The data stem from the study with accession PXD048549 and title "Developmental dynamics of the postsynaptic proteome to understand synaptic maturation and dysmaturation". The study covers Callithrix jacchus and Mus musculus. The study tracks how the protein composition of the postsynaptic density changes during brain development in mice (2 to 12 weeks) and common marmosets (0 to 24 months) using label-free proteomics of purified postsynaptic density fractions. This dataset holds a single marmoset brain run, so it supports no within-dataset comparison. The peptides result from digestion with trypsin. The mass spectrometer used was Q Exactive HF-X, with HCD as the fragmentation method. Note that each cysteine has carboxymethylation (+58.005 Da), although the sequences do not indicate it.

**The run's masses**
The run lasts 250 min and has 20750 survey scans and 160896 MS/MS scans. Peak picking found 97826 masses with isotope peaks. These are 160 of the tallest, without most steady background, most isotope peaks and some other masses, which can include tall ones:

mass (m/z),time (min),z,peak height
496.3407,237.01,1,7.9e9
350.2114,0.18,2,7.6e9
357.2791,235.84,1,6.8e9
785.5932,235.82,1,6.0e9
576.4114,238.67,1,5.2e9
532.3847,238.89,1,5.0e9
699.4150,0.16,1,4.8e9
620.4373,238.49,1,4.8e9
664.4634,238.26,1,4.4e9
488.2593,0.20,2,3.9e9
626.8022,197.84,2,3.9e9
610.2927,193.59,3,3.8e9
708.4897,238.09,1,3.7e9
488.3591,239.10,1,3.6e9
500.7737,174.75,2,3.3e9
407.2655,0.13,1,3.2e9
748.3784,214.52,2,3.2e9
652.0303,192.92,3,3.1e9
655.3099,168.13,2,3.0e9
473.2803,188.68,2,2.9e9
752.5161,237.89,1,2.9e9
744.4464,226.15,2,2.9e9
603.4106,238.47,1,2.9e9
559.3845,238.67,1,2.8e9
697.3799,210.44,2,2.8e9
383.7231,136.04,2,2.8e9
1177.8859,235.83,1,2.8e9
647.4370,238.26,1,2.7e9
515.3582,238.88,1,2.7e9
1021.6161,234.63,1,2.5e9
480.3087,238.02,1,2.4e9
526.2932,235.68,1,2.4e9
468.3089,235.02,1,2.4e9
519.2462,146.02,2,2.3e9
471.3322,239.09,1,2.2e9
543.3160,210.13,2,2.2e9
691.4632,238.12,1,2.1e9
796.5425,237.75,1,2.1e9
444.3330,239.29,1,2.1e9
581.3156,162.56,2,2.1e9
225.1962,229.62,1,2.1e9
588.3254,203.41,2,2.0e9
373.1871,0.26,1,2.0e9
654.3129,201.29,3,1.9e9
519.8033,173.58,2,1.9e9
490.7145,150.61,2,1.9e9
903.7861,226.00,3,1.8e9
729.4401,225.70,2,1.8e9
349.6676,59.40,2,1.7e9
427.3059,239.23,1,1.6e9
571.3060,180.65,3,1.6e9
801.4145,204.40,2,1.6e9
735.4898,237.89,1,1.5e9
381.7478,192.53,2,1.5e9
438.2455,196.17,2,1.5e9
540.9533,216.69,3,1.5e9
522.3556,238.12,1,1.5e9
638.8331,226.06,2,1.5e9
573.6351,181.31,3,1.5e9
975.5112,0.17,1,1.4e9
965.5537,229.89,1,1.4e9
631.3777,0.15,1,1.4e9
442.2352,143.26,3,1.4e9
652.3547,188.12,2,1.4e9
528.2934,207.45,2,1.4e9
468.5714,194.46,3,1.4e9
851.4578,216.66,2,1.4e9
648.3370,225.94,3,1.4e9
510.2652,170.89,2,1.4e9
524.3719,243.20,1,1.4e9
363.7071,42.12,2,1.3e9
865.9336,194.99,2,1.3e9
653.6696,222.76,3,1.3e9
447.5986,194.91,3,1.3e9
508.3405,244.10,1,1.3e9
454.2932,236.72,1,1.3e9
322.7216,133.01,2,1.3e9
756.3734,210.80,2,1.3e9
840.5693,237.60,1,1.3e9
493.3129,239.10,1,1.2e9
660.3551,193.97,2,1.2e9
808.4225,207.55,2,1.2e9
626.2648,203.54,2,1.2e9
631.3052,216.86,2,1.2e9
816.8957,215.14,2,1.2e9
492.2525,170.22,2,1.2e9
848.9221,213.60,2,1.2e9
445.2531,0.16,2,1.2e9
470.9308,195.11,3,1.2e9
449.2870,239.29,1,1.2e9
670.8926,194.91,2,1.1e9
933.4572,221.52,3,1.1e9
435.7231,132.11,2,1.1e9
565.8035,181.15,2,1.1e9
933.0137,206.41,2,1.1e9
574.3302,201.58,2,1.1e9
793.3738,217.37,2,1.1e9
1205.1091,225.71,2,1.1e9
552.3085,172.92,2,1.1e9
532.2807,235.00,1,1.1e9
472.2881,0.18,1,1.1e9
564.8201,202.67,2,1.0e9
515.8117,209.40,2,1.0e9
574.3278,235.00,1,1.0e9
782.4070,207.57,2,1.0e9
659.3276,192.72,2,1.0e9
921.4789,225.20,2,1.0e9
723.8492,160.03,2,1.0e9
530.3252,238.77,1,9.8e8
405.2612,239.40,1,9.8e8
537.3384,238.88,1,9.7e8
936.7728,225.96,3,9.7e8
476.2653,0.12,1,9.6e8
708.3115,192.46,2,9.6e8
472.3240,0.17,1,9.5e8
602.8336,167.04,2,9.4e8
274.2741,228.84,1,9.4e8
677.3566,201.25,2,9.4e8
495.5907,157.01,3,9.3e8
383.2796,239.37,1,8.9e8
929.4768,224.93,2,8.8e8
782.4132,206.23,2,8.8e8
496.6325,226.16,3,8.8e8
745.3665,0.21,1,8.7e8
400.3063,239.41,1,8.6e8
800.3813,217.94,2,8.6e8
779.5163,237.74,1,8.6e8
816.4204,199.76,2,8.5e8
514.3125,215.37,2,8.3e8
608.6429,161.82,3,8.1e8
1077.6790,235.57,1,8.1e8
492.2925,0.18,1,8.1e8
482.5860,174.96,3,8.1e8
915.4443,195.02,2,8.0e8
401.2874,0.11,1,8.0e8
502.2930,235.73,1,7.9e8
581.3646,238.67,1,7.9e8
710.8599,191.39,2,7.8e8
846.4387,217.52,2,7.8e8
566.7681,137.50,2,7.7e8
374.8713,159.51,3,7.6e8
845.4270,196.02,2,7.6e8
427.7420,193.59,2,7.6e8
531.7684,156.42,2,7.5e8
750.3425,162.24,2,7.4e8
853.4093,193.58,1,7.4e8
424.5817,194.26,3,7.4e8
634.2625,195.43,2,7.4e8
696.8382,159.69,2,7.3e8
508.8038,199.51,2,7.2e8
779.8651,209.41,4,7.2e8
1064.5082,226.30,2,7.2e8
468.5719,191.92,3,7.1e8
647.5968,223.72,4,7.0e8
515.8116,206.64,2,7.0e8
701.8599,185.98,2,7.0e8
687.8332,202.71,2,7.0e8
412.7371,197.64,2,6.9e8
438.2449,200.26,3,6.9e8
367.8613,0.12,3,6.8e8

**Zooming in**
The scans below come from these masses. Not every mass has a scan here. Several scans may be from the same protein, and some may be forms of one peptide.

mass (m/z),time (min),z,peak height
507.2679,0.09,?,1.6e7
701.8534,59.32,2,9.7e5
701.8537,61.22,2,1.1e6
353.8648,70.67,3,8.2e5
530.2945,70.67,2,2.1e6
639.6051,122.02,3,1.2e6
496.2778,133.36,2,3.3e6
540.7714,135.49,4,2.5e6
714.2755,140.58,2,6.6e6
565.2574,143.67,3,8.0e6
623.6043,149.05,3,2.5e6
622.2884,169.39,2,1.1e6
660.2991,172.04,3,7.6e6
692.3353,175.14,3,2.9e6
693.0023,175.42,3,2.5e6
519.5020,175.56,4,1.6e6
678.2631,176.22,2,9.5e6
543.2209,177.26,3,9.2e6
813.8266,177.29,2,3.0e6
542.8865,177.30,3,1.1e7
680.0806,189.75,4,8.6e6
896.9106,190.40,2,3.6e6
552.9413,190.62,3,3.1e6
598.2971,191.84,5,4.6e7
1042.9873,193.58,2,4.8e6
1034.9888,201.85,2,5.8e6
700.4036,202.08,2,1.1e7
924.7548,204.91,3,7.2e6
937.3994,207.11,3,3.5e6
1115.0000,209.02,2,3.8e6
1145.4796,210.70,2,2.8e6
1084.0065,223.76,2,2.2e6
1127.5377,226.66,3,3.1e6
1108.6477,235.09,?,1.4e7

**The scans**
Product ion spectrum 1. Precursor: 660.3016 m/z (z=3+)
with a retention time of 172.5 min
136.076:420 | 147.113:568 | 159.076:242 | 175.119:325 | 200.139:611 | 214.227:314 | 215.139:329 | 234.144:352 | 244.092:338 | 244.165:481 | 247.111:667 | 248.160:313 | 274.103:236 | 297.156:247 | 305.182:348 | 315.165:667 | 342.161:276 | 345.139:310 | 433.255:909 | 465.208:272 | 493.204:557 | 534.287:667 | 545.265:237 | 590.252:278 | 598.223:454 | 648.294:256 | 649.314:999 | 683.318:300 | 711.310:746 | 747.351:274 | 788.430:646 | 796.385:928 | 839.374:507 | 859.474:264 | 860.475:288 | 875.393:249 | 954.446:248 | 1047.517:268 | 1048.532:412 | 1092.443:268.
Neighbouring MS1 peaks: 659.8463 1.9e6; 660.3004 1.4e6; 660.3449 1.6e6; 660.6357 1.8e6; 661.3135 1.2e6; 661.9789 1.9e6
Proposed peptide: CLEHGIQADGTFDTQASK
Chance of being right: 99%
Source protein: Tubulin alpha chain (TUBA8, A0A8J8Y5Z1)
Labelled peaks: 147.113 [y1+ +K], 234.144 [y2+ +S], 305.182 [y3+ +A], 534.287 [y5+ +TQ], 649.314 [y6+ +D], 796.385 [y7+ +F], 954.446 [y9+ +GT], 598.223 [b5+], 711.310 [b6+ +I], 839.374 [b7+ +Q], 247.111 [a2+], 683.318 [a6+], 244.092 [internal-ADG], 274.103 [internal-DGT], 345.139 [internal-DTQ]

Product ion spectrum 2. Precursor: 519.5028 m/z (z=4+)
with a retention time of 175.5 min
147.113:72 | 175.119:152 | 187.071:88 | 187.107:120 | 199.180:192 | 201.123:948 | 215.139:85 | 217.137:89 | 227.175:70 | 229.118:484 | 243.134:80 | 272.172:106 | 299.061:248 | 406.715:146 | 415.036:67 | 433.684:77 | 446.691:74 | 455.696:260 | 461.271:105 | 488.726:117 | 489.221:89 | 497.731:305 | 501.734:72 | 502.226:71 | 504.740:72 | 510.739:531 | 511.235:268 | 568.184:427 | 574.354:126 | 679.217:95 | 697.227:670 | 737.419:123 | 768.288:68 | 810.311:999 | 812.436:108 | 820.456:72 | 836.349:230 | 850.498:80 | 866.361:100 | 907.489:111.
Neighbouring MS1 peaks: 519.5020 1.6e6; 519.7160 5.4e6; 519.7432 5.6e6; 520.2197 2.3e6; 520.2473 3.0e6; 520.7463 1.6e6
Proposed peptide: HYTSQQELKDECALVPR
Chance of being right: 45%
Source protein: DLG associated protein 1 (DLGAP1, U3DTY3), if the peptide is right
Labelled peaks: 175.119 [y1+ +R], 272.172 [y2+ +P]
Apparently also in the isolation window: GELYIGGLSK/2 at m/z 518.79, with 147.113 [y1+], 187.071 [b2+], 461.271 [y5+], 574.354 [y6+], 737.419 [y7+], 850.498 [y8+]

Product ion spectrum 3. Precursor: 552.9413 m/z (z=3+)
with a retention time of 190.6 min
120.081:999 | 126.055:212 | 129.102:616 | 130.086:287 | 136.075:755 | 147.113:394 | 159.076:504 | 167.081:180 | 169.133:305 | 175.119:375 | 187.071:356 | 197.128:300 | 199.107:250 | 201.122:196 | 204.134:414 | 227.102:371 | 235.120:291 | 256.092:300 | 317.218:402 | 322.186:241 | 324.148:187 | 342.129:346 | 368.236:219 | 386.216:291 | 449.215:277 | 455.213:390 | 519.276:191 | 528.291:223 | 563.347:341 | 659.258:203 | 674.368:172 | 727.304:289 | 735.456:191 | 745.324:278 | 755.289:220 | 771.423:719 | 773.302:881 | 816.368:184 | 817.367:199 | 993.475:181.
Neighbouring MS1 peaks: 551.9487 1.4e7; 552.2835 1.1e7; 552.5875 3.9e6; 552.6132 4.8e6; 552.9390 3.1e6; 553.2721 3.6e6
Proposed peptide: EEREN(deam)NLPEDILGK
Chance of being right: 85%
Also possible: EERENN(deam)LPEDILGK [10%]
Source protein: DLG associated protein 1 (DLGAP1, U3DTY3)
Labelled peaks, taking the likeliest candidate: 147.113 [y1+ +K], 204.134 [y2+ +G], 317.218 [y3+ +L], 674.368 [y6+ +EDI], 771.423 [y7+ +P], 386.216 [y7++], 659.258 [b5+], 773.302 [b6+ +N], 129.102 [y1-H2O+], 130.086 [y1-NH3+], 755.289 [b6-H2O+], 342.129 [internal-PED], 455.213 [internal-LPED]

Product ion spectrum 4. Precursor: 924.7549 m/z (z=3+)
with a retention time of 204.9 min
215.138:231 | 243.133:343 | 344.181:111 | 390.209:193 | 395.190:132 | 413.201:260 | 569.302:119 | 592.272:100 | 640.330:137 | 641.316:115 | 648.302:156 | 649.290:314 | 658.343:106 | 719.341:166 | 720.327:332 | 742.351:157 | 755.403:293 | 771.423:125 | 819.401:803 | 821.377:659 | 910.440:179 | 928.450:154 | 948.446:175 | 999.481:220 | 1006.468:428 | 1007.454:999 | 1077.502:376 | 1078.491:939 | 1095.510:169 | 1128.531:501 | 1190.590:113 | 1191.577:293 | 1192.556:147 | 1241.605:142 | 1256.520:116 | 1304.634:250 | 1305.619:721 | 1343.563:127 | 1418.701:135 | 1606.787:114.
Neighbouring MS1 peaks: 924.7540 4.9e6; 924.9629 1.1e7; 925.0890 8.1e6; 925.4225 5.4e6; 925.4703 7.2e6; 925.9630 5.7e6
Proposed peptide: AYHEQLSVAEITSSCFEPNSQM(ox)VK
Chance of being right: 90%
Source protein: Tubulin alpha chain (TUBA8, A0A8J8Y5Z1)
Labelled peaks: 819.401 [y7+], 948.446 [y8+ +E], 1095.510 [y9+ +F], 1256.520 [y10+ +C], 1343.563 [y11+ +S], 742.351 [b6+], 928.450 [b8+ +SV], 999.481 [b9+ +A], 1128.531 [b10+ +E], 1241.605 [b11+ +I], 755.403 [y7-CH4SO+], 1077.502 [y9-H2O+], 1078.491 [y9-NH3+], 1007.454 [y18-NH3++], 910.440 [b8-H2O+], 215.138 [internal-IT], 243.133 [internal-EI], 344.181 [internal-EIT]

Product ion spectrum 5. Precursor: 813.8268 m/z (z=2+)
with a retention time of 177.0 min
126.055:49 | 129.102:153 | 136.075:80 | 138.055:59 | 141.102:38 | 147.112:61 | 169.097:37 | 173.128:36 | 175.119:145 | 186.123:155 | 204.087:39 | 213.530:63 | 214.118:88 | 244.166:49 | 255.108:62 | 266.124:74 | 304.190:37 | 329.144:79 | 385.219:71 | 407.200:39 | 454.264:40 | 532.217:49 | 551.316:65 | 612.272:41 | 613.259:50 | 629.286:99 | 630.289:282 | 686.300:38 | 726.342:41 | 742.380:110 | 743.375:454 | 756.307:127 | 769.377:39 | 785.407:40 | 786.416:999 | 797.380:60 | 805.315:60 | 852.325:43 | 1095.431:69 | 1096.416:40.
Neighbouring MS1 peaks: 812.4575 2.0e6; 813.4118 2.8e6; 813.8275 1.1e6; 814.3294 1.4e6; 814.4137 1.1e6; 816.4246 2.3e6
Proposed peptide: DRMEGWCQQMER
Chance of being right: 90%
Source protein: DLG associated protein 1 (DLGAP1, U3DTY3)
Labelled peaks: 175.119 [y1+ +R], 852.325 [y6+], 1095.431 [y8+ +GW], 756.307 [y11++ +RME], 532.217 [b4+], 255.108 [b2-NH3+], 805.315 [parent-NH3++]

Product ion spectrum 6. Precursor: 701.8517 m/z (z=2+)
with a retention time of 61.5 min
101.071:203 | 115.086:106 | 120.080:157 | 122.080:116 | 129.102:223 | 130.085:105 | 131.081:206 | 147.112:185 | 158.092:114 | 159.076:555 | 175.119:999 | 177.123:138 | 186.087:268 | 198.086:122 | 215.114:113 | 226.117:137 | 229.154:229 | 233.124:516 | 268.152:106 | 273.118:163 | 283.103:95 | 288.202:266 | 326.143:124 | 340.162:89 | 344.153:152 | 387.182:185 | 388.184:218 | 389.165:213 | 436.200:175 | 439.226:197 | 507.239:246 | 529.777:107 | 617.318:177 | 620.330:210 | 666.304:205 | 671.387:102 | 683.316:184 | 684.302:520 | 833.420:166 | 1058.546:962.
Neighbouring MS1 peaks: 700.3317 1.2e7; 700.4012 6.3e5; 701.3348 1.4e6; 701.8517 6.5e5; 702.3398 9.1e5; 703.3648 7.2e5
Proposed peptide: ASGQPQNVIASSDK with an M+1 precursor
Chance of being right: 99%
Source protein: ADP-ribosylation factor GTPase-activating protein 1 (ARFGAP1, A0A2R8MR94)
Labelled peaks: 147.112 [y1+ +K], 436.200 [y4+ +SSD], 507.239 [y5+ +A], 620.330 [y6+ +I], 833.420 [y8+ +NV], 1058.546 [y10+ +PQ], 529.777 [y10++], 159.076 [b2+ +AS], 344.153 [b4+ +GQ], 683.316 [b7+ +PQN], 129.102 [y1-H2O+], 130.085 [y1-NH3+], 198.086 [b3-H2O+], 326.143 [b4-H2O+], 131.081 [a2+], 273.118 [internal-SGQ], 340.162 [internal-PQN], 439.226 [internal-PQNV], 101.071 [imm(Q)]

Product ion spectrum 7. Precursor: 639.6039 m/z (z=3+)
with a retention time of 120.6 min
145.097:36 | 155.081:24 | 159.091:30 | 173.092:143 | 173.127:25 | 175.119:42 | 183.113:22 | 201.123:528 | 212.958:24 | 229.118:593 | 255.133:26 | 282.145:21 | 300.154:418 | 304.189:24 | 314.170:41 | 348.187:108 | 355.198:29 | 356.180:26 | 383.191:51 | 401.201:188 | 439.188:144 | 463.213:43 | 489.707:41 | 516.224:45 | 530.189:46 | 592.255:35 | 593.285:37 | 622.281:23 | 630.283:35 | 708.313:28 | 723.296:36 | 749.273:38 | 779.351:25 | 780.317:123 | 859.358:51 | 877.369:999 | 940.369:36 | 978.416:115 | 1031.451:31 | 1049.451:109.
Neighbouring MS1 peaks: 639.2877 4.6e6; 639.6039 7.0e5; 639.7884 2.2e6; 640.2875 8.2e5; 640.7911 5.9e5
Proposed peptide: KSPSSDSWTCADTSTER with an M+1 precursor
Chance of being right: 85%
Source protein: ADP-ribosylation factor GTPase-activating protein 1 (ARFGAP1, A0A2R8MR94)
Labelled peaks: 175.119 [y1+ +R], 593.285 [y5+], 708.313 [y6+ +D], 779.351 [y7+ +A], 940.369 [y8+ +C], 383.191 [b4-NH3+], 159.091 [imm(W)]

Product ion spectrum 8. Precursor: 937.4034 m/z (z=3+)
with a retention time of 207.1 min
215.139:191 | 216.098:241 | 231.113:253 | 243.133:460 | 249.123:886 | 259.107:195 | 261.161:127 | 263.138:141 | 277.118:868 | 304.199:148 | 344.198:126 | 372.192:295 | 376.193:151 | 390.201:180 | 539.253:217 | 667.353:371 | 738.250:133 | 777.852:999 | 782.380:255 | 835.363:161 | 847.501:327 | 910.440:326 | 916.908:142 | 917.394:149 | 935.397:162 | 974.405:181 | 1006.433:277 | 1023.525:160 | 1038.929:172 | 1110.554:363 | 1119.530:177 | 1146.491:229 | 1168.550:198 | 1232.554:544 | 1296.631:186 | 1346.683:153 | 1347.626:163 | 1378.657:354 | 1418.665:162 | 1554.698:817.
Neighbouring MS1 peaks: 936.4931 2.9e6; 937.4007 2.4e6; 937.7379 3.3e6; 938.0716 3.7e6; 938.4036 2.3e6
Proposed peptide: EFLESQEDYDPCWSLQDKYNSR
Chance of being right: 99%
Source protein: ADP-ribosylation factor GTPase-activating protein 1 (ARFGAP1, A0A2R8MR94)
Labelled peaks: 376.193 [y3+ +NSR], 539.253 [y4+ +Y], 667.353 [y5+ +K], 782.380 [y6+ +D], 910.440 [y7+ +Q], 1023.525 [y8+ +L], 1110.554 [y9+ +S], 1296.631 [y10+ +W], 1554.698 [y12+ +PC], 777.852 [y12++], 835.363 [y13++ +D], 916.908 [y14++ +Y], 974.405 [y15++ +D], 1038.929 [y16++ +E], 1146.491 [y18++ +SQ], 277.118 [b2+ +EF], 390.201 [b3+ +L], 259.107 [b2-H2O+], 372.192 [b3-H2O+], 249.123 [a2+], 215.139 [internal-LE-CO], 216.098 [internal-SQ], 243.133 [internal-LE], 261.161 [internal-FL]

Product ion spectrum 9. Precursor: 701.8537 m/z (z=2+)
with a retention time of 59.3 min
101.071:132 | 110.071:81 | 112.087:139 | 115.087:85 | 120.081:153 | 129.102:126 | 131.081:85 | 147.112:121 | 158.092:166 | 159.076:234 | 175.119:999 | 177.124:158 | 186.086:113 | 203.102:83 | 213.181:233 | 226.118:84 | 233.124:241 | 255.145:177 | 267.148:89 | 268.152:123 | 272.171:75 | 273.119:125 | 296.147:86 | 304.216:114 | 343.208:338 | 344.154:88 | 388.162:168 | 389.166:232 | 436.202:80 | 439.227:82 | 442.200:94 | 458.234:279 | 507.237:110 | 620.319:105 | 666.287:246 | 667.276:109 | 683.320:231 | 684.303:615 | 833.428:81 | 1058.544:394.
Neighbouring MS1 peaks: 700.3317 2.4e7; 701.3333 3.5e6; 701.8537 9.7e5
Proposed peptide: ASGQPQNVIASSDK with an M+1 precursor
Chance of being right: 99%
Source protein: ADP-ribosylation factor GTPase-activating protein 1 (ARFGAP1, A0A2R8MR94)
Labelled peaks: 147.112 [y1+ +K], 436.202 [y4+ +SSD], 507.237 [y5+ +A], 620.319 [y6+ +I], 833.428 [y8+ +NV], 1058.544 [y10+ +PQ], 159.076 [b2+ +AS], 344.154 [b4+ +GQ], 683.320 [b7+ +PQN], 129.102 [y1-H2O+], 666.287 [b7-NH3+], 131.081 [a2+], 273.119 [internal-SGQ], 439.227 [internal-PQNV], 101.071 [imm(Q)]

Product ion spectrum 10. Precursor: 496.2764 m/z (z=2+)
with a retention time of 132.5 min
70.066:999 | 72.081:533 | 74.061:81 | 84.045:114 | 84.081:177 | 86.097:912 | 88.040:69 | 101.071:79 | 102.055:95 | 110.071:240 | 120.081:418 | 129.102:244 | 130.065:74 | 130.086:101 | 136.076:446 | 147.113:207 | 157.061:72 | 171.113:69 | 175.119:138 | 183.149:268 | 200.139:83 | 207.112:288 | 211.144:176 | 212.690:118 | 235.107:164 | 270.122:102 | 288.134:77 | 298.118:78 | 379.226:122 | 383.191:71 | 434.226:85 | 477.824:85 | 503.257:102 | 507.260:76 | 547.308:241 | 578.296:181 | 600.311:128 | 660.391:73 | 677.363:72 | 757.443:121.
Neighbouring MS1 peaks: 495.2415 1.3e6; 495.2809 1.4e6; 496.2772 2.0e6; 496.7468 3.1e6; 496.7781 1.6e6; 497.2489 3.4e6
Proposed peptide: YAPIISAEK
Chance of being right: 99%
Source protein: Tubulin alpha chain (TUBA8, A0A8J8Y5Z1)
Labelled peaks: 147.113 [y1+ +K], 434.226 [y4+ +SAE], 547.308 [y5+ +I], 660.391 [y6+ +I], 757.443 [y7+ +P], 379.226 [y7++], 235.107 [b2+ +YA], 129.102 [y1-H2O+], 130.086 [y1-NH3+], 207.112 [a2+], 183.149 [internal-PI-CO], 211.144 [internal-PI], 70.066 [imm(P)], 84.045 [imm(E-H2O)], 84.081 [imm(K-NH3)], 86.097 [imm(L/I)], 102.055 [imm(E)], 136.076 [imm(Y)]

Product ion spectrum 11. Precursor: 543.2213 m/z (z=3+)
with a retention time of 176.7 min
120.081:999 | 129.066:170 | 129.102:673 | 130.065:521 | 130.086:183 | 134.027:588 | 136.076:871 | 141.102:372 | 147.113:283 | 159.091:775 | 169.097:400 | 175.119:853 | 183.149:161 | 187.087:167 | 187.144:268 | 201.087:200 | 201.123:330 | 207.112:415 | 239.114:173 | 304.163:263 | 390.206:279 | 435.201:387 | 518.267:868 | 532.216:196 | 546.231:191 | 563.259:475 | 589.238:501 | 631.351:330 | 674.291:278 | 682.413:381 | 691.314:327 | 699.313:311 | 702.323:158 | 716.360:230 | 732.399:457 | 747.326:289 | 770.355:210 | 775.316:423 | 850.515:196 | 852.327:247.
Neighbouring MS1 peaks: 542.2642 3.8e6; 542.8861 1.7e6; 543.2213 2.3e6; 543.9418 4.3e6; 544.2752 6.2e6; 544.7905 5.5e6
Proposed peptide: DRMEGWCQQMER with an M+1 precursor
Chance of being right: 99%
Source protein: DLG associated protein 1 (DLGAP1, U3DTY3)
Labelled peaks: 175.119 [y1+ +R], 304.163 [y2+ +E], 435.201 [y3+ +M], 563.259 [y4+ +Q], 691.314 [y5+ +Q], 852.327 [y6+ +C], 532.216 [b4+], 589.238 [b5+ +G], 775.316 [b6+ +W], 546.231 [y4-NH3+], 674.291 [y5-NH3+], 747.326 [a6+], 159.091 [imm(W)]

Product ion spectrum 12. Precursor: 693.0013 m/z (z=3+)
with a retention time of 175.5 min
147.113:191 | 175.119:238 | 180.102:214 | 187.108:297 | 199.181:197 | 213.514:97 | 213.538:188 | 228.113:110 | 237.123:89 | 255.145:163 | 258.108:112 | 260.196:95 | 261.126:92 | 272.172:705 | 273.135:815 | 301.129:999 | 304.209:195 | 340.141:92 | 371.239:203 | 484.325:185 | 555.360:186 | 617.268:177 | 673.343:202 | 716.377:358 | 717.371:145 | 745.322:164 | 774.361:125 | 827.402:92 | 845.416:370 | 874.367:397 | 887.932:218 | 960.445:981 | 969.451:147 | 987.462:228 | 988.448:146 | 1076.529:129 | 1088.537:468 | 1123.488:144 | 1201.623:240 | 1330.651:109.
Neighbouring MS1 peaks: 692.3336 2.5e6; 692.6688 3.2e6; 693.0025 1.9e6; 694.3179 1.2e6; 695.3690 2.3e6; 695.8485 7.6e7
Proposed peptide: HYTSQQELKDECALVPR with an M+2 precursor
Chance of being right: 99%
Source protein: DLG associated protein 1 (DLGAP1, U3DTY3)
Labelled peaks: 175.119 [y1+ +R], 272.172 [y2+ +P], 371.239 [y3+ +V], 484.325 [y4+ +L], 555.360 [y5+ +A], 716.377 [y6+ +C], 845.416 [y7+ +E], 960.445 [y8+ +D], 1088.537 [y9+ +K], 1201.623 [y10+ +L], 1330.651 [y11+ +E], 887.932 [y15++], 301.129 [b2+ +HY], 617.268 [b5+ +TSQ], 745.322 [b6+ +Q], 874.367 [b7+ +E], 987.462 [b8+ +L], 255.145 [y2-NH3+], 827.402 [y7-H2O+], 273.135 [a2+], 258.108 [internal-QE]

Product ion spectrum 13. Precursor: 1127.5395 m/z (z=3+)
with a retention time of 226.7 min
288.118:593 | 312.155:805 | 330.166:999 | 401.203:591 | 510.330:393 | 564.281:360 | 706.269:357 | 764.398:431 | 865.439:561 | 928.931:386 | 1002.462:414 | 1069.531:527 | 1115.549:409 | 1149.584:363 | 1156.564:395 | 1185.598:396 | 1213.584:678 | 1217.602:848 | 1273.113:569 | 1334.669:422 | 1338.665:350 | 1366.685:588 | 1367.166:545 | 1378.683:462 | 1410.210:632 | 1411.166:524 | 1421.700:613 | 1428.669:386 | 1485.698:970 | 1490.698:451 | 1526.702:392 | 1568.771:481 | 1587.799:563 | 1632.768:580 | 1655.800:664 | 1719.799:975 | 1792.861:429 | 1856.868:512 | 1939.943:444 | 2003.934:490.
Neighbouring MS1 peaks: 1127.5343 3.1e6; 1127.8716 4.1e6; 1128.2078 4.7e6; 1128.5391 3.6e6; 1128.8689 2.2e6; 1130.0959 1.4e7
Proposed peptide: LTDACSGLQGFLIFHSFGGGTGSGFTSLLM(ox)ER
Chance of being right: 99%
Source protein: Tubulin alpha chain (TUBA8, A0A8J8Y5Z1)
Labelled peaks: 564.281 [y4+], 764.398 [y6+ +SL], 865.439 [y7+ +T], 1069.531 [y9+ +GF], 1156.564 [y10+ +S], 1213.584 [y11+ +G], 1428.669 [y14+ +GGT], 1485.698 [y15+ +G], 1632.768 [y16+ +F], 1719.799 [y17+ +S], 1856.868 [y18+ +H], 928.931 [y18++], 2003.934 [y19+ +F], 1002.462 [y19++], 1115.549 [y21++ +LI], 1217.602 [y23++ +GF], 1366.685 [y26++ +GLQ], 1490.698 [y28++ +CS], 330.166 [b3+ +LTD], 401.203 [b4+ +A], 706.269 [b7+ +CSG], 1149.584 [y11-CH4SO+], 1421.700 [y15-CH4SO+], 1568.771 [y16-CH4SO+], 1655.800 [y17-CH4SO+], 1792.861 [y18-CH4SO+], 1185.598 [y23-CH4SO++], 1273.113 [y24-NH3++], 1334.669 [y26-CH4SO++], 312.155 [b3-H2O+], 288.118 [internal-TDA]

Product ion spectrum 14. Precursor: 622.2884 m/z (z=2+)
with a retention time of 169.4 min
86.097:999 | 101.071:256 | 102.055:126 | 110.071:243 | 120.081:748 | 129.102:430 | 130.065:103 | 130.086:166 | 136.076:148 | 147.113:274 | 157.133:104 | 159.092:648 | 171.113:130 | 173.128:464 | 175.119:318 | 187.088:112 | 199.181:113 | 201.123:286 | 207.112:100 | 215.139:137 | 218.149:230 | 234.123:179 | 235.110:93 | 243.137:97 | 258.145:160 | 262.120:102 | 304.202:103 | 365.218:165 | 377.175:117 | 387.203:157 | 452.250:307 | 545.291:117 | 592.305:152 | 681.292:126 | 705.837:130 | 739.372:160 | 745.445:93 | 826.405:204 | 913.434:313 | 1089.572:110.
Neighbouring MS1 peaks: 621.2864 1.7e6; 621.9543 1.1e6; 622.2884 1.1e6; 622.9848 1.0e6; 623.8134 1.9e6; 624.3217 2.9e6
Proposed peptide: SGWSSFTTGASR
Chance of being right: 90%
Source protein: ADP-ribosylation factor GTPase-activating protein 1 (ARFGAP1, A0A2R8MR94)
Labelled peaks: 175.119 [y1+ +R], 592.305 [y6+], 739.372 [y7+ +F], 826.405 [y8+ +S], 913.434 [y9+ +S], 120.081 [imm(F)], 159.092 [imm(W)]

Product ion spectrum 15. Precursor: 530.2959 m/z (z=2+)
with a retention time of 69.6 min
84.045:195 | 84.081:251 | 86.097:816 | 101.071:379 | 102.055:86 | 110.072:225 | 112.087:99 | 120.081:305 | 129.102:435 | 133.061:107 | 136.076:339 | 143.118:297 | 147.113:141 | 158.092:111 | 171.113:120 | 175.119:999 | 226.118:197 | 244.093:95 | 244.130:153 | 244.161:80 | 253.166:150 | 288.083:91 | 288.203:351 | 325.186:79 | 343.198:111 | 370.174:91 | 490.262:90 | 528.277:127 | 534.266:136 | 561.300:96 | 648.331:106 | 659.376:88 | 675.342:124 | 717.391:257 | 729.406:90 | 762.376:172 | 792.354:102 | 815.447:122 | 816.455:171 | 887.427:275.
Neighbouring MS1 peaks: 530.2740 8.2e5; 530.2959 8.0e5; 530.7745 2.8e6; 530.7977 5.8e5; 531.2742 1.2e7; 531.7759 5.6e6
Proposed peptide: DKVTALAEGR
Chance of being right: 90%
Source protein: ADP-ribosylation factor GTPase-activating protein 1 (ARFGAP1, A0A2R8MR94)
Labelled peaks: 175.119 [y1+ +R], 717.391 [y7+], 816.455 [y8+ +V], 244.130 [b2+ +DK], 343.198 [b3+ +V], 158.092 [y1-NH3+], 528.277 [y5-NH3+], 226.118 [b2-H2O+], 325.186 [b3-H2O+], 84.045 [imm(E-H2O)], 84.081 [imm(K-NH3)], 86.097 [imm(L/I)], 102.055 [imm(E)], 112.087 [imm(R-NH3)]

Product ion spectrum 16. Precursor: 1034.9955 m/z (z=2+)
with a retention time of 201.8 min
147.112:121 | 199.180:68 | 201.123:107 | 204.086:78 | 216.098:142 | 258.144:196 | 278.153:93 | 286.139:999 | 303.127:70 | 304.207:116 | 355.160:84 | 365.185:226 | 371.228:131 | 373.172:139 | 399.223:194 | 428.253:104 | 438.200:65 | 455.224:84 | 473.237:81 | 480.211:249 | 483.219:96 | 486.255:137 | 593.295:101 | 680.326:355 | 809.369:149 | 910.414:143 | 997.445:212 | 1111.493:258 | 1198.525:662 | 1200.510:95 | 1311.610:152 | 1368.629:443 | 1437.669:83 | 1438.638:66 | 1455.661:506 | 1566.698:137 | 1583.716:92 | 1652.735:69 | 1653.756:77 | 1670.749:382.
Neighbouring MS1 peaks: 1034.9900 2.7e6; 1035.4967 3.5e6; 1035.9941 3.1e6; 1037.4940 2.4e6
Proposed peptide: GDIISQSGLSNSTESLDSMK
Chance of being right: 90%
Source protein: DLG associated protein 1 (DLGAP1, U3DTY3)
Labelled peaks: 147.112 [y1+ +K], 278.153 [y2+ +M], 365.185 [y3+ +S], 480.211 [y4+ +D], 593.295 [y5+ +L], 680.326 [y6+ +S], 809.369 [y7+ +E], 910.414 [y8+ +T], 997.445 [y9+ +S], 1111.493 [y10+ +N], 1198.525 [y11+ +S], 1311.610 [y12+ +L], 1368.629 [y13+ +G], 1455.661 [y14+ +S], 1583.716 [y15+ +Q], 1670.749 [y16+ +S], 286.139 [b3+ +GDI], 399.223 [b4+ +I], 486.255 [b5+ +S], 1438.638 [y14-NH3+], 1566.698 [y15-NH3+], 1652.735 [y16-H2O+], 258.144 [a3+], 371.228 [a4+], 201.123 [internal-IS], 216.098 [internal-SQ], 303.127 [internal-SQS]

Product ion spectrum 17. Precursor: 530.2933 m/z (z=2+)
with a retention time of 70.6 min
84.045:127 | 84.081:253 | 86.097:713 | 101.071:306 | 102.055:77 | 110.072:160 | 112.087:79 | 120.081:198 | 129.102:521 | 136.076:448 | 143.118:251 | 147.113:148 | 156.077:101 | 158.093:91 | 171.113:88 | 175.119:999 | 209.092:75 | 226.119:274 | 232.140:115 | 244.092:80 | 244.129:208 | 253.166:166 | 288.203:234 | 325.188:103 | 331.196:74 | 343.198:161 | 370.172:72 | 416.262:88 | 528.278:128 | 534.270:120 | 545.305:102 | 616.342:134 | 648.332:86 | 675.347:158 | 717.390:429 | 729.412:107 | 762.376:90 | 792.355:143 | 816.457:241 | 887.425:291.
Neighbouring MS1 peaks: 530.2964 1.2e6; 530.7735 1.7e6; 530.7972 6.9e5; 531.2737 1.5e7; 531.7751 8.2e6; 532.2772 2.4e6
Same precursor as scan 15. Recurring here: scan 15's b2+, b3+, y1+, y7+ and y8+.
Proposed peptide: DKVTALAEGR
Chance of being right: 99%
Source protein: ADP-ribosylation factor GTPase-activating protein 1 (ARFGAP1, A0A2R8MR94)
Labelled peaks: 175.119 [y1+ +R], 232.140 [y2+ +G], 545.305 [y5+ +LAE], 616.342 [y6+ +A], 717.390 [y7+ +T], 816.457 [y8+ +V], 244.129 [b2+ +DK], 343.198 [b3+ +V], 158.093 [y1-NH3+], 528.278 [y5-NH3+], 226.119 [b2-H2O+], 325.188 [b3-H2O+], 84.045 [imm(E-H2O)], 84.081 [imm(K-NH3)], 86.097 [imm(L/I)], 102.055 [imm(E)], 112.087 [imm(R-NH3)]

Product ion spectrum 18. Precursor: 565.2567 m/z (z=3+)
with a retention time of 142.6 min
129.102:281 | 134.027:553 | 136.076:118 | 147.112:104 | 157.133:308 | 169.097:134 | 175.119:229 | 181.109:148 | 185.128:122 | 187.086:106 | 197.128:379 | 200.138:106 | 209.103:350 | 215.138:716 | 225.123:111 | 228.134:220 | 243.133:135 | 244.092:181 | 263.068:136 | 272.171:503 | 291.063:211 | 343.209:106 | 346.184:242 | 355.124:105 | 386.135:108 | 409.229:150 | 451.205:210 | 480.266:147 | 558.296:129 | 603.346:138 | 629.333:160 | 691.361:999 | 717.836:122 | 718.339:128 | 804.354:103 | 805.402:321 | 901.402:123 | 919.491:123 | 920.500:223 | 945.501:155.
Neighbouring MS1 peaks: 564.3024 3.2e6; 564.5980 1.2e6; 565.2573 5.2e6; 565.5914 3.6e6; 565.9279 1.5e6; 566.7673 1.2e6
Proposed peptide: ELCEENLNPNAHPR
Chance of being right: 99%
Source protein: DLG associated protein 1 (DLGAP1, U3DTY3)
Labelled peaks: 175.119 [y1+ +R], 272.171 [y2+ +P], 409.229 [y3+ +H], 480.266 [y4+ +A], 691.361 [y6+ +PN], 346.184 [y6++], 805.402 [y7+ +N], 243.133 [b2+ +EL], 225.123 [b2-H2O+], 386.135 [b3-H2O+], 215.138 [a2+], 181.109 [internal-AH-CO], 200.138 [internal-NL-CO], 209.103 [internal-AH], 228.134 [internal-NL], 244.092 [internal-EN], 263.068 [internal-CE-CO], 291.063 [internal-CE]

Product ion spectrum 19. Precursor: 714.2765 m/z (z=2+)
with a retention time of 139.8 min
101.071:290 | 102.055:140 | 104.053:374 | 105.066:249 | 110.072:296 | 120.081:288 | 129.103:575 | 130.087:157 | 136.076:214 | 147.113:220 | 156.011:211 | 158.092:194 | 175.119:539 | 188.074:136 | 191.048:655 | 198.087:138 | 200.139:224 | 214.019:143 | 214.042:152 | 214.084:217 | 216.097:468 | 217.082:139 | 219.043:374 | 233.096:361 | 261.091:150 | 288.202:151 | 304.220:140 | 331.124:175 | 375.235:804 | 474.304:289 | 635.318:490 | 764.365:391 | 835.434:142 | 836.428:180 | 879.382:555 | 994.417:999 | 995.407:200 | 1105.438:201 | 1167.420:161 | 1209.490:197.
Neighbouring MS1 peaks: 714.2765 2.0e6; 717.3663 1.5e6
Proposed peptide: GCSQDDECVSLR
Chance of being right: 99%
Source protein: DLG associated protein 1 (DLGAP1, U3DTY3)
Labelled peaks: 175.119 [y1+ +R], 288.202 [y2+ +L], 375.235 [y3+ +S], 474.304 [y4+ +V], 635.318 [y5+ +C], 764.365 [y6+ +E], 879.382 [y7+ +D], 994.417 [y8+ +D], 1209.490 [y10+ +SQ], 219.043 [b2+ +GC], 158.092 [y1-NH3+], 1105.438 [y9-NH3+], 191.048 [a2+], 198.087 [internal-SQ-H2O], 216.097 [internal-SQ], 233.096 [internal-CV-CO], 261.091 [internal-CV], 331.124 [internal-SQD], 101.071 [imm(Q)], 102.055 [imm(E)]

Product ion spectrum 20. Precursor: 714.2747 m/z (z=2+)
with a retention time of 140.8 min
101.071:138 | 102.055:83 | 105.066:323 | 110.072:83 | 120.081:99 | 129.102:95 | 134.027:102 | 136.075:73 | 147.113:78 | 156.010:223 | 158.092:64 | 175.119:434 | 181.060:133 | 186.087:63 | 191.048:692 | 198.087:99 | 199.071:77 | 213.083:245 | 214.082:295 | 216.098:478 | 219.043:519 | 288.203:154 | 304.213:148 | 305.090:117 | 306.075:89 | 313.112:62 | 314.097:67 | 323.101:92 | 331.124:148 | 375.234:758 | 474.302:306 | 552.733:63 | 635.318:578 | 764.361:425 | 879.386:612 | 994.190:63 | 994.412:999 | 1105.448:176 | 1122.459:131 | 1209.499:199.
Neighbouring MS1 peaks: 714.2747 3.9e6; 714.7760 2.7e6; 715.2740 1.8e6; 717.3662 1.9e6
Same precursor as scan 19. Shared peaks include scan 19's y2+, y3+, y4+, y5+, y6+, y7+, y8+ and y10+.
Proposed peptide: GCSQDDECVSLR
Chance of being right: 99%
Source protein: DLG associated protein 1 (DLGAP1, U3DTY3)
Labelled peaks: 175.119 [y1+ +R], 288.203 [y2+ +L], 375.234 [y3+ +S], 474.302 [y4+ +V], 635.318 [y5+ +C], 764.361 [y6+ +E], 879.386 [y7+ +D], 994.412 [y8+ +D], 1209.499 [y10+ +SQ], 219.043 [b2+ +GC], 306.075 [b3+ +S], 158.092 [y1-NH3+], 1105.448 [y9-NH3+], 552.733 [y9-H2O++], 191.048 [a2+], 198.087 [internal-SQ-H2O], 216.098 [internal-SQ], 313.112 [internal-SQD-H2O], 331.124 [internal-SQD], 101.071 [imm(Q)], 102.055 [imm(E)]

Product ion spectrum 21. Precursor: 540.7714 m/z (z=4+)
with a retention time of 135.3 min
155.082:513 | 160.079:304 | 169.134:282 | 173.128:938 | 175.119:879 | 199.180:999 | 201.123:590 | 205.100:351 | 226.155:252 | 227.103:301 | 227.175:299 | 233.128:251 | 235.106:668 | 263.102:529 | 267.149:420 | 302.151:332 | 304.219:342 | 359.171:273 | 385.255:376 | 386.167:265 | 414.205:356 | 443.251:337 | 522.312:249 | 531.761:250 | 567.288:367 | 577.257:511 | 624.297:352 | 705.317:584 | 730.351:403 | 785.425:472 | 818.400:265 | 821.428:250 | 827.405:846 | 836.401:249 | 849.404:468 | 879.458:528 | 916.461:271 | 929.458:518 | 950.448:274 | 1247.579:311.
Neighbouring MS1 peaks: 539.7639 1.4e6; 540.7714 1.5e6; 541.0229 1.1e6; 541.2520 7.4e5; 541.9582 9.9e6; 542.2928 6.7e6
Proposed peptide: LLSPVEHHPADHPYYTQR
Chance of being right: 90%
Source protein: DLG associated protein 1 (DLGAP1, U3DTY3)
Labelled peaks: 175.119 [y1+ +R], 567.288 [y4+ +YTQ], 730.351 [y5+ +Y], 827.405 [y6+ +P], 414.205 [y6++], 1247.579 [y10+], 624.297 [y10++], 227.175 [b2+ +LL], 199.180 [a2+]

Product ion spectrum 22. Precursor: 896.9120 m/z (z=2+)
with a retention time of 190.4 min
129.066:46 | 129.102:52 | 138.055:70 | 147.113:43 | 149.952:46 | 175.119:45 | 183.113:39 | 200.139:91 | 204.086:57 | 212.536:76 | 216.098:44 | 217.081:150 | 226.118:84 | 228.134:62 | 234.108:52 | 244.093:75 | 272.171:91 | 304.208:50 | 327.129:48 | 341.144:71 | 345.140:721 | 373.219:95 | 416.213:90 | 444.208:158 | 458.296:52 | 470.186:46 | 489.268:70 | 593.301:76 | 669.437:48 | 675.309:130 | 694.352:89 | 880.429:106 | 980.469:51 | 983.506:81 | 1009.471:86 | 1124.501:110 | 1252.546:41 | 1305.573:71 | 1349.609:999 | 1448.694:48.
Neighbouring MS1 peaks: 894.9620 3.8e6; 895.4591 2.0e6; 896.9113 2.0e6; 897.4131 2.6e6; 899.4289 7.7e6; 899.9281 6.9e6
Proposed peptide: TDQVPQDEWTGYTPR
Chance of being right: 99%
Source protein: a variant or close relative of DLG associated protein 1 (DLGAP1, U3DTY3)
Labelled peaks: 175.119 [y1+ +R], 272.171 [y2+ +P], 373.219 [y3+ +T], 593.301 [y5+ +GY], 694.352 [y6+ +T], 880.429 [y7+ +W], 1009.471 [y8+ +E], 1124.501 [y9+ +D], 1252.546 [y10+ +Q], 1349.609 [y11+ +P], 675.309 [y11++], 217.081 [b2+ +TD], 345.140 [b3+ +Q], 444.208 [b4+ +V], 327.129 [b3-H2O+], 416.213 [a4+], 200.139 [internal-QV-CO], 216.098 [internal-DQ-CO], 226.118 [internal-PQ], 228.134 [internal-QV], 244.093 [internal-DQ], 341.144 [internal-PQD], 470.186 [internal-PQDE]

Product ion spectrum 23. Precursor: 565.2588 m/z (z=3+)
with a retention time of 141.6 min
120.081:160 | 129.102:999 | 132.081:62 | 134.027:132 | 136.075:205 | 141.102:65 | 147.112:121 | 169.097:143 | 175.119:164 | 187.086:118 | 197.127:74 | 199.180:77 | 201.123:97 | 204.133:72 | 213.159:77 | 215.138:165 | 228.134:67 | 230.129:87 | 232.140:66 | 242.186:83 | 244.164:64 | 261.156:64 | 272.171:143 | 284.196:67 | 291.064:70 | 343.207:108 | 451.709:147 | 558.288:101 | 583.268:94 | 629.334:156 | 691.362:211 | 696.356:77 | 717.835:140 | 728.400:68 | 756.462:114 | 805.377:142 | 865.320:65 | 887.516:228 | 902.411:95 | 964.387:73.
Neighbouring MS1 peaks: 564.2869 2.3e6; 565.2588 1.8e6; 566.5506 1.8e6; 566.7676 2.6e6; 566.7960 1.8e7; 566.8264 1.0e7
The same precursor as scan 18. Recurring here: scan 18's y1+, y2+ and y6+.
Proposed peptide: ELCEENLNPNAHPR
Chance of being right: 60%
Source protein: DLG associated protein 1 (DLGAP1, U3DTY3), if the peptide is right
Labelled peaks: 175.119 [y1+ +R], 272.171 [y2+ +P], 691.362 [y6+], 215.138 [a2+]

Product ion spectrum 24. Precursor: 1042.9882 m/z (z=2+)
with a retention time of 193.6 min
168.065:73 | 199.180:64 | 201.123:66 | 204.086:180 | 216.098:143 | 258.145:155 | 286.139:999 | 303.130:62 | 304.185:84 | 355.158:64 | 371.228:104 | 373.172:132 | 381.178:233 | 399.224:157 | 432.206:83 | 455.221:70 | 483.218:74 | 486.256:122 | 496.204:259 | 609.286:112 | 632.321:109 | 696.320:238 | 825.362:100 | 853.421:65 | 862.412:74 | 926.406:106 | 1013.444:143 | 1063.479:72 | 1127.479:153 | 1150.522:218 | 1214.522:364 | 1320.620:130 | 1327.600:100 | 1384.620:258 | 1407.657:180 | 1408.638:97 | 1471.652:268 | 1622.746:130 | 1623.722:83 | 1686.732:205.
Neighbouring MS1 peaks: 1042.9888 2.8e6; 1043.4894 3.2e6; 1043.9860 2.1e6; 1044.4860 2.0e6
Compared with scan 16, the neutral mass is about 15.99 Da heavier. Shared peaks include scan 16's b3+, b4+ and b5+. Moved by the same mass: scan 16's y3+ to 381.178, y4+ to 496.204, y5+ to 609.286, y6+ to 696.320, y7+ to 825.362.
Proposed peptide: GDIISQSGLSNSTESLDSM(ox)K
Chance of being right: 99%
Source protein: DLG associated protein 1 (DLGAP1, U3DTY3)
Labelled peaks: 381.178 [y3+ +SM(ox)K], 496.204 [y4+ +D], 609.286 [y5+ +L], 696.320 [y6+ +S], 825.362 [y7+ +E], 926.406 [y8+ +T], 1013.444 [y9+ +S], 1127.479 [y10+ +N], 1214.522 [y11+ +S], 1327.600 [y12+ +L], 1384.620 [y13+ +G], 1471.652 [y14+ +S], 1686.732 [y16+ +SQ], 286.139 [b3+ +GDI], 399.224 [b4+ +I], 486.256 [b5+ +S], 432.206 [y4-CH4SO+], 632.321 [y6-CH4SO+], 862.412 [y8-CH4SO+], 1063.479 [y10-CH4SO+], 1150.522 [y11-CH4SO+], 1320.620 [y13-CH4SO+], 1407.657 [y14-CH4SO+], 1622.746 [y16-CH4SO+], 258.145 [a3+], 371.228 [a4+], 201.123 [internal-IS], 216.098 [internal-SQ], 303.130 [internal-SQS]

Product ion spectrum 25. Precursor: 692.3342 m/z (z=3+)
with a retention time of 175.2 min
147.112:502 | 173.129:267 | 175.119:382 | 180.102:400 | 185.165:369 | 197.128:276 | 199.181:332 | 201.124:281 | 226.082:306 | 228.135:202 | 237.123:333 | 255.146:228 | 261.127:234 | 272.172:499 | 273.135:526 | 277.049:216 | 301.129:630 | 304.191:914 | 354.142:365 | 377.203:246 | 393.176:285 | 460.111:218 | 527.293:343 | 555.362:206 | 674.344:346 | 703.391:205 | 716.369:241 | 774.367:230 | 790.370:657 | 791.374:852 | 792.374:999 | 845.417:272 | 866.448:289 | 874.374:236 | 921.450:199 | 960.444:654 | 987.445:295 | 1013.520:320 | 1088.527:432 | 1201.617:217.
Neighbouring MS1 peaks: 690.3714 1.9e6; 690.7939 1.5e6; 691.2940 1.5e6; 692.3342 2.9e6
Proposed peptide: HYTSQQELKDECALVPR
Chance of being right: 99%
Source protein: DLG associated protein 1 (DLGAP1, U3DTY3)
Labelled peaks: 175.119 [y1+ +R], 272.172 [y2+ +P], 555.362 [y5+ +ALV], 716.369 [y6+ +C], 845.417 [y7+ +E], 960.444 [y8+ +D], 1088.527 [y9+ +K], 1201.617 [y10+ +L], 301.129 [b2+ +HY], 874.374 [b7+], 987.445 [b8+ +L], 255.146 [y2-NH3+], 273.135 [a2+]

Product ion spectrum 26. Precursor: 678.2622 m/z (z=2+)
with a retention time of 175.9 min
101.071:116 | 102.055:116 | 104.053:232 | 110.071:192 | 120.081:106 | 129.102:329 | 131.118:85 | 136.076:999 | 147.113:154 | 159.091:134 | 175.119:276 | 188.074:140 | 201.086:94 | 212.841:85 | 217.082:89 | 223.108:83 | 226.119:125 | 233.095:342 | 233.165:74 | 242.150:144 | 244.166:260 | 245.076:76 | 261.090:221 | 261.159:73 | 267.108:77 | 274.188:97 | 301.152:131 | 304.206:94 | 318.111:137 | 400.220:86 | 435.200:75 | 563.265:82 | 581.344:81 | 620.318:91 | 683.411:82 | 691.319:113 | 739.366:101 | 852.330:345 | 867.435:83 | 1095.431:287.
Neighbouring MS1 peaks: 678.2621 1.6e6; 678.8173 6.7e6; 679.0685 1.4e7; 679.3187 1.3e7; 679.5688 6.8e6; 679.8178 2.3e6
Relative to scan 5, this peptide measures about 271.13 Da lighter. Shared peaks include that scan's y1+, y6+ and y8+. Shifted by that mass: scan 5's b4+ to 261.090 (b2+ here).
Proposed peptide: MEGWCQQMER
Chance of being right: 99%
Source protein: DLG associated protein 1 (DLGAP1, U3DTY3)
Labelled peaks: 175.119 [y1+ +R], 435.200 [y3+ +ME], 563.265 [y4+ +Q], 691.319 [y5+ +Q], 852.330 [y6+ +C], 1095.431 [y8+ +GW], 261.090 [b2+ +ME], 318.111 [b3+ +G], 233.095 [a2+], 101.071 [imm(Q)], 102.055 [imm(E)], 104.053 [imm(M)], 159.091 [imm(W)]

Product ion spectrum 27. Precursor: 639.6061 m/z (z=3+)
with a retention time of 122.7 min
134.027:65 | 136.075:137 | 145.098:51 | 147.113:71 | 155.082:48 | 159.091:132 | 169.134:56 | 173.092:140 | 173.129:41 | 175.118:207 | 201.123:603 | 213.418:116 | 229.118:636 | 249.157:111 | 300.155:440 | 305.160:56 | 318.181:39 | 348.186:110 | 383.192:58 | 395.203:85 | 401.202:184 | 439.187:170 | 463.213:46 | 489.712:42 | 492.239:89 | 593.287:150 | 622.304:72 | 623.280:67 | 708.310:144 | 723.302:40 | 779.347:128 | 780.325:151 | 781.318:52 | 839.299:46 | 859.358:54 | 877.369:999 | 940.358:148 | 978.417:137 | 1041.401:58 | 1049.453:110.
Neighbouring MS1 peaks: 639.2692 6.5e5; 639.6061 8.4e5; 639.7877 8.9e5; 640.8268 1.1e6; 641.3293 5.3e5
Proposed peptide: KSPSSDSWTCADTSTER with an M+1 precursor
Chance of being right: 90%
Source protein: ADP-ribosylation factor GTPase-activating protein 1 (ARFGAP1, A0A2R8MR94)
Labelled peaks: 175.118 [y1+ +R], 492.239 [y4+ +STE], 593.287 [y5+ +T], 708.310 [y6+ +D], 779.347 [y7+ +A], 940.358 [y8+ +C], 1041.401 [y9+ +T], 383.192 [b4-NH3+], 159.091 [imm(W)]

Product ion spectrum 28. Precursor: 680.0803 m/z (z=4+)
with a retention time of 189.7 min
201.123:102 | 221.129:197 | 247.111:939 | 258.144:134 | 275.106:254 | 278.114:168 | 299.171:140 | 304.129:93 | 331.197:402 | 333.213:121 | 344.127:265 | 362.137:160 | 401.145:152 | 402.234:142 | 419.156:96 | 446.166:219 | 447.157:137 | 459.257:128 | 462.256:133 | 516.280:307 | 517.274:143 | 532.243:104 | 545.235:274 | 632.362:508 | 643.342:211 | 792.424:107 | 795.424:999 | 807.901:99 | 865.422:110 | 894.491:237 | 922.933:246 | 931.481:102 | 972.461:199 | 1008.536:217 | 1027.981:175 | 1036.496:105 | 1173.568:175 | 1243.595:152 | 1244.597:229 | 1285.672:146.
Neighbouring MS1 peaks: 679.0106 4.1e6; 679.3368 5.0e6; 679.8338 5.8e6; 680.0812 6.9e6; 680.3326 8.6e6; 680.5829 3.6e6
Proposed peptide: CLSIGIQVDDAEEPEKTGENKAPSK with an M+1 precursor
Chance of being right: 98%
Source protein: DLG associated protein 1 (DLGAP1, U3DTY3)
Labelled peaks: 331.197 [y3+ +PSK], 402.234 [y4+ +A], 931.481 [y9+], 1285.672 [y12+ +PEK], 643.342 [y12++], 807.901 [y15++ +AEE], 865.422 [y16++ +D], 922.933 [y17++ +D], 1036.496 [y19++ +QV], 275.106 [b2+ +CL], 362.137 [b3+ +S], 532.243 [b5+ +IG], 972.461 [b18++], 344.127 [b3-H2O+], 1027.981 [b19-H2O++], 247.111 [a2+], 201.123 [internal-LS], 258.144 [internal-EK], 299.171 [internal-GIQ]

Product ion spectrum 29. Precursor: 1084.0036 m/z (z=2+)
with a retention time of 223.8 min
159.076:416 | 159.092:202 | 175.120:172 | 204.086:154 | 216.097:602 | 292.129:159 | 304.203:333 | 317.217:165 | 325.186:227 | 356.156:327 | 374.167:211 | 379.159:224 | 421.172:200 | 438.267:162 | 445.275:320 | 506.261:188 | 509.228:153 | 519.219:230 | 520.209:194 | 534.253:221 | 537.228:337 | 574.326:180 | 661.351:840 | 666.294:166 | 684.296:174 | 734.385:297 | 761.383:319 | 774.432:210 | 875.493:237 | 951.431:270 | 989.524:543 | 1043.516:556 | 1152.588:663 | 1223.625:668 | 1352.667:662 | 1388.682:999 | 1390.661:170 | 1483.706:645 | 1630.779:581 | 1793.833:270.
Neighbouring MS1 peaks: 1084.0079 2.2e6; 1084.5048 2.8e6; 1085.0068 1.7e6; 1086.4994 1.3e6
Proposed peptide: SASQYFMEAYNTISEQAVK
Chance of being right: 99%
Source protein: DLG associated protein 1 (DLGAP1, U3DTY3)
Labelled peaks: 317.217 [y3+ +AVK], 445.275 [y4+ +Q], 574.326 [y5+ +E], 661.351 [y6+ +S], 774.432 [y7+ +I], 875.493 [y8+ +T], 989.524 [y9+ +N], 1152.588 [y10+ +Y], 1223.625 [y11+ +A], 1352.667 [y12+ +E], 1483.706 [y13+ +M], 1630.779 [y14+ +F], 1793.833 [y15+ +Y], 159.076 [b2+ +SA], 374.167 [b4+ +SQ], 537.228 [b5+ +Y], 684.296 [b6+ +F], 356.156 [b4-H2O+], 519.219 [b5-H2O+], 520.209 [b5-NH3+], 666.294 [b6-H2O+], 216.097 [internal-SQ], 292.129 [internal-QY], 379.159 [internal-SQY]

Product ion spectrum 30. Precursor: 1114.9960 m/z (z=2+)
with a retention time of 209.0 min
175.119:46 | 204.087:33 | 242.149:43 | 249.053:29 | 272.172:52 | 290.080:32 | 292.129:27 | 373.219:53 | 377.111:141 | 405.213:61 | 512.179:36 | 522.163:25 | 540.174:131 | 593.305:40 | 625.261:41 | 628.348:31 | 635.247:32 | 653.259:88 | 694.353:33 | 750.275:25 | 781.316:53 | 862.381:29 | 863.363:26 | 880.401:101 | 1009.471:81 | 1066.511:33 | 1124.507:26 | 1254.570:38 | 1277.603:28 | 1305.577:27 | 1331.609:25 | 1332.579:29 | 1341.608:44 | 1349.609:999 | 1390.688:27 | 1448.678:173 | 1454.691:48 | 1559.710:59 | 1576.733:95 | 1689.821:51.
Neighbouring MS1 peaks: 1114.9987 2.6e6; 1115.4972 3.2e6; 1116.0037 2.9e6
Proposed peptide: SCQYLQVPQDEWTGYTPR
Chance of being right: 99%
Source protein: DLG associated protein 1 (DLGAP1, U3DTY3)
Labelled peaks: 175.119 [y1+ +R], 272.172 [y2+ +P], 373.219 [y3+ +T], 593.305 [y5+ +GY], 694.353 [y6+ +T], 1009.471 [y8+ +EW], 1124.507 [y9+ +D], 1349.609 [y11+ +PQ], 1448.678 [y12+ +V], 1576.733 [y13+ +Q], 1689.821 [y14+ +L], 249.053 [b2+ +SC], 377.111 [b3+ +Q], 540.174 [b4+ +Y], 653.259 [b5+ +L], 781.316 [b6+ +Q], 1331.609 [y11-H2O+], 1332.579 [y11-NH3+], 1559.710 [y13-NH3+], 522.163 [b4-H2O+], 635.247 [b5-H2O+], 862.381 [b7-H2O+], 863.363 [b7-NH3+], 512.179 [a4+], 625.261 [a5+], 242.149 [internal-LQ], 290.080 [internal-CQ], 292.129 [internal-QY], 405.213 [internal-QYL]

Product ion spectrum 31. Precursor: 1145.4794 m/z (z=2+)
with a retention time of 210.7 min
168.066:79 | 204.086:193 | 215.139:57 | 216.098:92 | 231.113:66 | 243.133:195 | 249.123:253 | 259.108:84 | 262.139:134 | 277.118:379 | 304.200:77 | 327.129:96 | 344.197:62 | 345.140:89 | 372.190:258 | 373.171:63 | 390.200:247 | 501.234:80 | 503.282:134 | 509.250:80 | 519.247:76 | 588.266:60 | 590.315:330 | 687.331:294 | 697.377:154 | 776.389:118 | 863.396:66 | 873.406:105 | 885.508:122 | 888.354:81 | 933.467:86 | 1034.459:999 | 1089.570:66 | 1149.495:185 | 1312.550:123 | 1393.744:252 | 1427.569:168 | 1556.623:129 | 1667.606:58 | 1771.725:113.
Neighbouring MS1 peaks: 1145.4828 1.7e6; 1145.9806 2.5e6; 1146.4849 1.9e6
Compared with scan 8, the neutral mass is about 520.24 Da lighter. Recurring here: that scan's b2+ and b3+. Moved by the same mass: scan 8's y6+ to 262.139 (y2+ here), y8+ to 503.282 (y4+ here), y9+ to 590.315 (y5+ here), y10+ to 776.389 (y6+ here), y12+ to 1034.459 (y8+ here).
Proposed peptide: EFLESQEDYDPCWSLQDK
Chance of being right: 99%
Source protein: ADP-ribosylation factor GTPase-activating protein 1 (ARFGAP1, A0A2R8MR94)
Labelled peaks: 262.139 [y2+ +DK], 503.282 [y4+ +LQ], 590.315 [y5+ +S], 776.389 [y6+ +W], 1034.459 [y8+ +PC], 1149.495 [y9+ +D], 1312.550 [y10+ +Y], 1427.569 [y11+ +D], 1556.623 [y12+ +E], 1771.725 [y14+ +SQ], 277.118 [b2+ +EF], 390.200 [b3+ +L], 519.247 [b4+ +E], 373.171 [y3-NH3+], 259.108 [b2-H2O+], 372.190 [b3-H2O+], 501.234 [b4-H2O+], 588.266 [b5-H2O+], 249.123 [a2+], 215.139 [internal-LE-CO], 216.098 [internal-SQ], 243.133 [internal-LE], 327.129 [internal-ESQ-H2O], 345.140 [internal-ESQ]

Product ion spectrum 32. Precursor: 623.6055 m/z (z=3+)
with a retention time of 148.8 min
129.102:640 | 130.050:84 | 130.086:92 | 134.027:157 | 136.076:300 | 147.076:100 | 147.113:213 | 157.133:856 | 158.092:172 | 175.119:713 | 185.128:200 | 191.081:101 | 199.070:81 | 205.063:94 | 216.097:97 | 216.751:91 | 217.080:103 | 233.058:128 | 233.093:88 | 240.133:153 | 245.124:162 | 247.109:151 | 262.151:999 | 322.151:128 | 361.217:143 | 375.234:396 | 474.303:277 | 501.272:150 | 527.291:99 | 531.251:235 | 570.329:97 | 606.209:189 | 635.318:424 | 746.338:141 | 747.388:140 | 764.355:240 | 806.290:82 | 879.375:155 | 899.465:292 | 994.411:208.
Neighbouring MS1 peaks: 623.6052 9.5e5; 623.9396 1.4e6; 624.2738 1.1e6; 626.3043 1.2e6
Relative to scan 19, the neutral mass is about 441.26 Da heavier. Shared peaks include scan 19's y1+, y3+, y4+, y5+, y6+, y7+ and y8+.
Proposed peptide: AIEKGCSQDDECVSLR
Chance of being right: 99%
Source protein: DLG associated protein 1 (DLGAP1, U3DTY3)
Labelled peaks: 175.119 [y1+ +R], 375.234 [y3+ +SL], 474.303 [y4+ +V], 635.318 [y5+ +C], 764.355 [y6+ +E], 879.375 [y7+ +D], 994.411 [y8+ +D], 185.128 [b2+ +AI], 158.092 [y1-NH3+], 157.133 [a2+], 216.097 [internal-SQ]

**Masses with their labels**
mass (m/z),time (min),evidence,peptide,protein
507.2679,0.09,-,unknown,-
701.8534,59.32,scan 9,ASGQPQNVIASSDK with an M+1 precursor,ARFGAP1
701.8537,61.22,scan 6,ASGQPQNVIASSDK with an M+1 precursor,ARFGAP1
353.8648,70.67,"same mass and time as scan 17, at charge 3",DKVTALAEGR,ARFGAP1
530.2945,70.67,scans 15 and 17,DKVTALAEGR,ARFGAP1
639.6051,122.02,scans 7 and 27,KSPSSDSWTCADTSTER with an M+1 precursor,ARFGAP1
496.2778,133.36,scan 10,YAPIISAEK,TUBA8
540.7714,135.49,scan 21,LLSPVEHHPADHPYYTQR,DLGAP1
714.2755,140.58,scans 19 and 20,GCSQDDECVSLR,DLGAP1
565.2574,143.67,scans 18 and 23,ELCEENLNPNAHPR,DLGAP1
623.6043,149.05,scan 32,AIEKGCSQDDECVSLR,DLGAP1
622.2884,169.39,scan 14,SGWSSFTTGASR,ARFGAP1
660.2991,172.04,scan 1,CLEHGIQADGTFDTQASK,TUBA8
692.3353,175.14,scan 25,HYTSQQELKDECALVPR,DLGAP1
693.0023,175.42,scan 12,HYTSQQELKDECALVPR with an M+2 precursor,DLGAP1
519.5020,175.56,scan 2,HYTSQQELKDECALVPR (only a guess),"DLGAP1, if the peptide is right"
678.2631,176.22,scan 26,MEGWCQQMER,DLGAP1
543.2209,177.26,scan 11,DRMEGWCQQMER with an M+1 precursor,DLGAP1
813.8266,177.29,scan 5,DRMEGWCQQMER,DLGAP1
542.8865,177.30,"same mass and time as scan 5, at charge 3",DRMEGWCQQMER,DLGAP1
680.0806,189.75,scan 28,CLSIGIQVDDAEEPEKTGENKAPSK with an M+1 precursor,DLGAP1
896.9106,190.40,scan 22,TDQVPQDEWTGYTPR,a variant or close relative of DLGAP1
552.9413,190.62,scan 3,EEREN(deam)NLPEDILGK (site uncertain),DLGAP1
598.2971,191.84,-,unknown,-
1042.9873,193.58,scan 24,GDIISQSGLSNSTESLDSM(ox)K,DLGAP1
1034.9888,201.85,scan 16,GDIISQSGLSNSTESLDSMK,DLGAP1
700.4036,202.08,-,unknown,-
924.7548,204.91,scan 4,AYHEQLSVAEITSSCFEPNSQM(ox)VK,TUBA8
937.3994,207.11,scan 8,EFLESQEDYDPCWSLQDKYNSR,ARFGAP1
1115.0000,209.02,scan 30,SCQYLQVPQDEWTGYTPR,DLGAP1
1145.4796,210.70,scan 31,EFLESQEDYDPCWSLQDK,ARFGAP1
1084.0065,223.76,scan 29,SASQYFMEAYNTISEQAVK,DLGAP1
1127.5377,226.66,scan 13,LTDACSGLQGFLIFHSFGGGTGSGFTSLLM(ox)ER,TUBA8
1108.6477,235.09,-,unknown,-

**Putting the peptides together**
- Scans 1, 4, 10 and 13: 4 peptides of Tubulin alpha chain (TUBA8, A0A8J8Y5Z1). These scans cover residues 34-51, 134-165 and 281-313 of its 458 residues.
- Scans 3, 5, 11, 12, 16, 18, 19, 20, 21, 22, 24, 25, 26, 28, 29, 30 and 32: 13 peptides of DLG associated protein 1 (DLGAP1, U3DTY3) or of its close relatives. Scans 2 and 23 may belong here too.
- Scans 6, 7, 8, 9, 14, 15, 17, 27 and 31: 6 peptides of ADP-ribosylation factor GTPase-activating protein 1 (ARFGAP1, A0A2R8MR94). These scans cover residues 195-216, 223-232, 259-272, 319-330 and 452-468 of its 516 residues.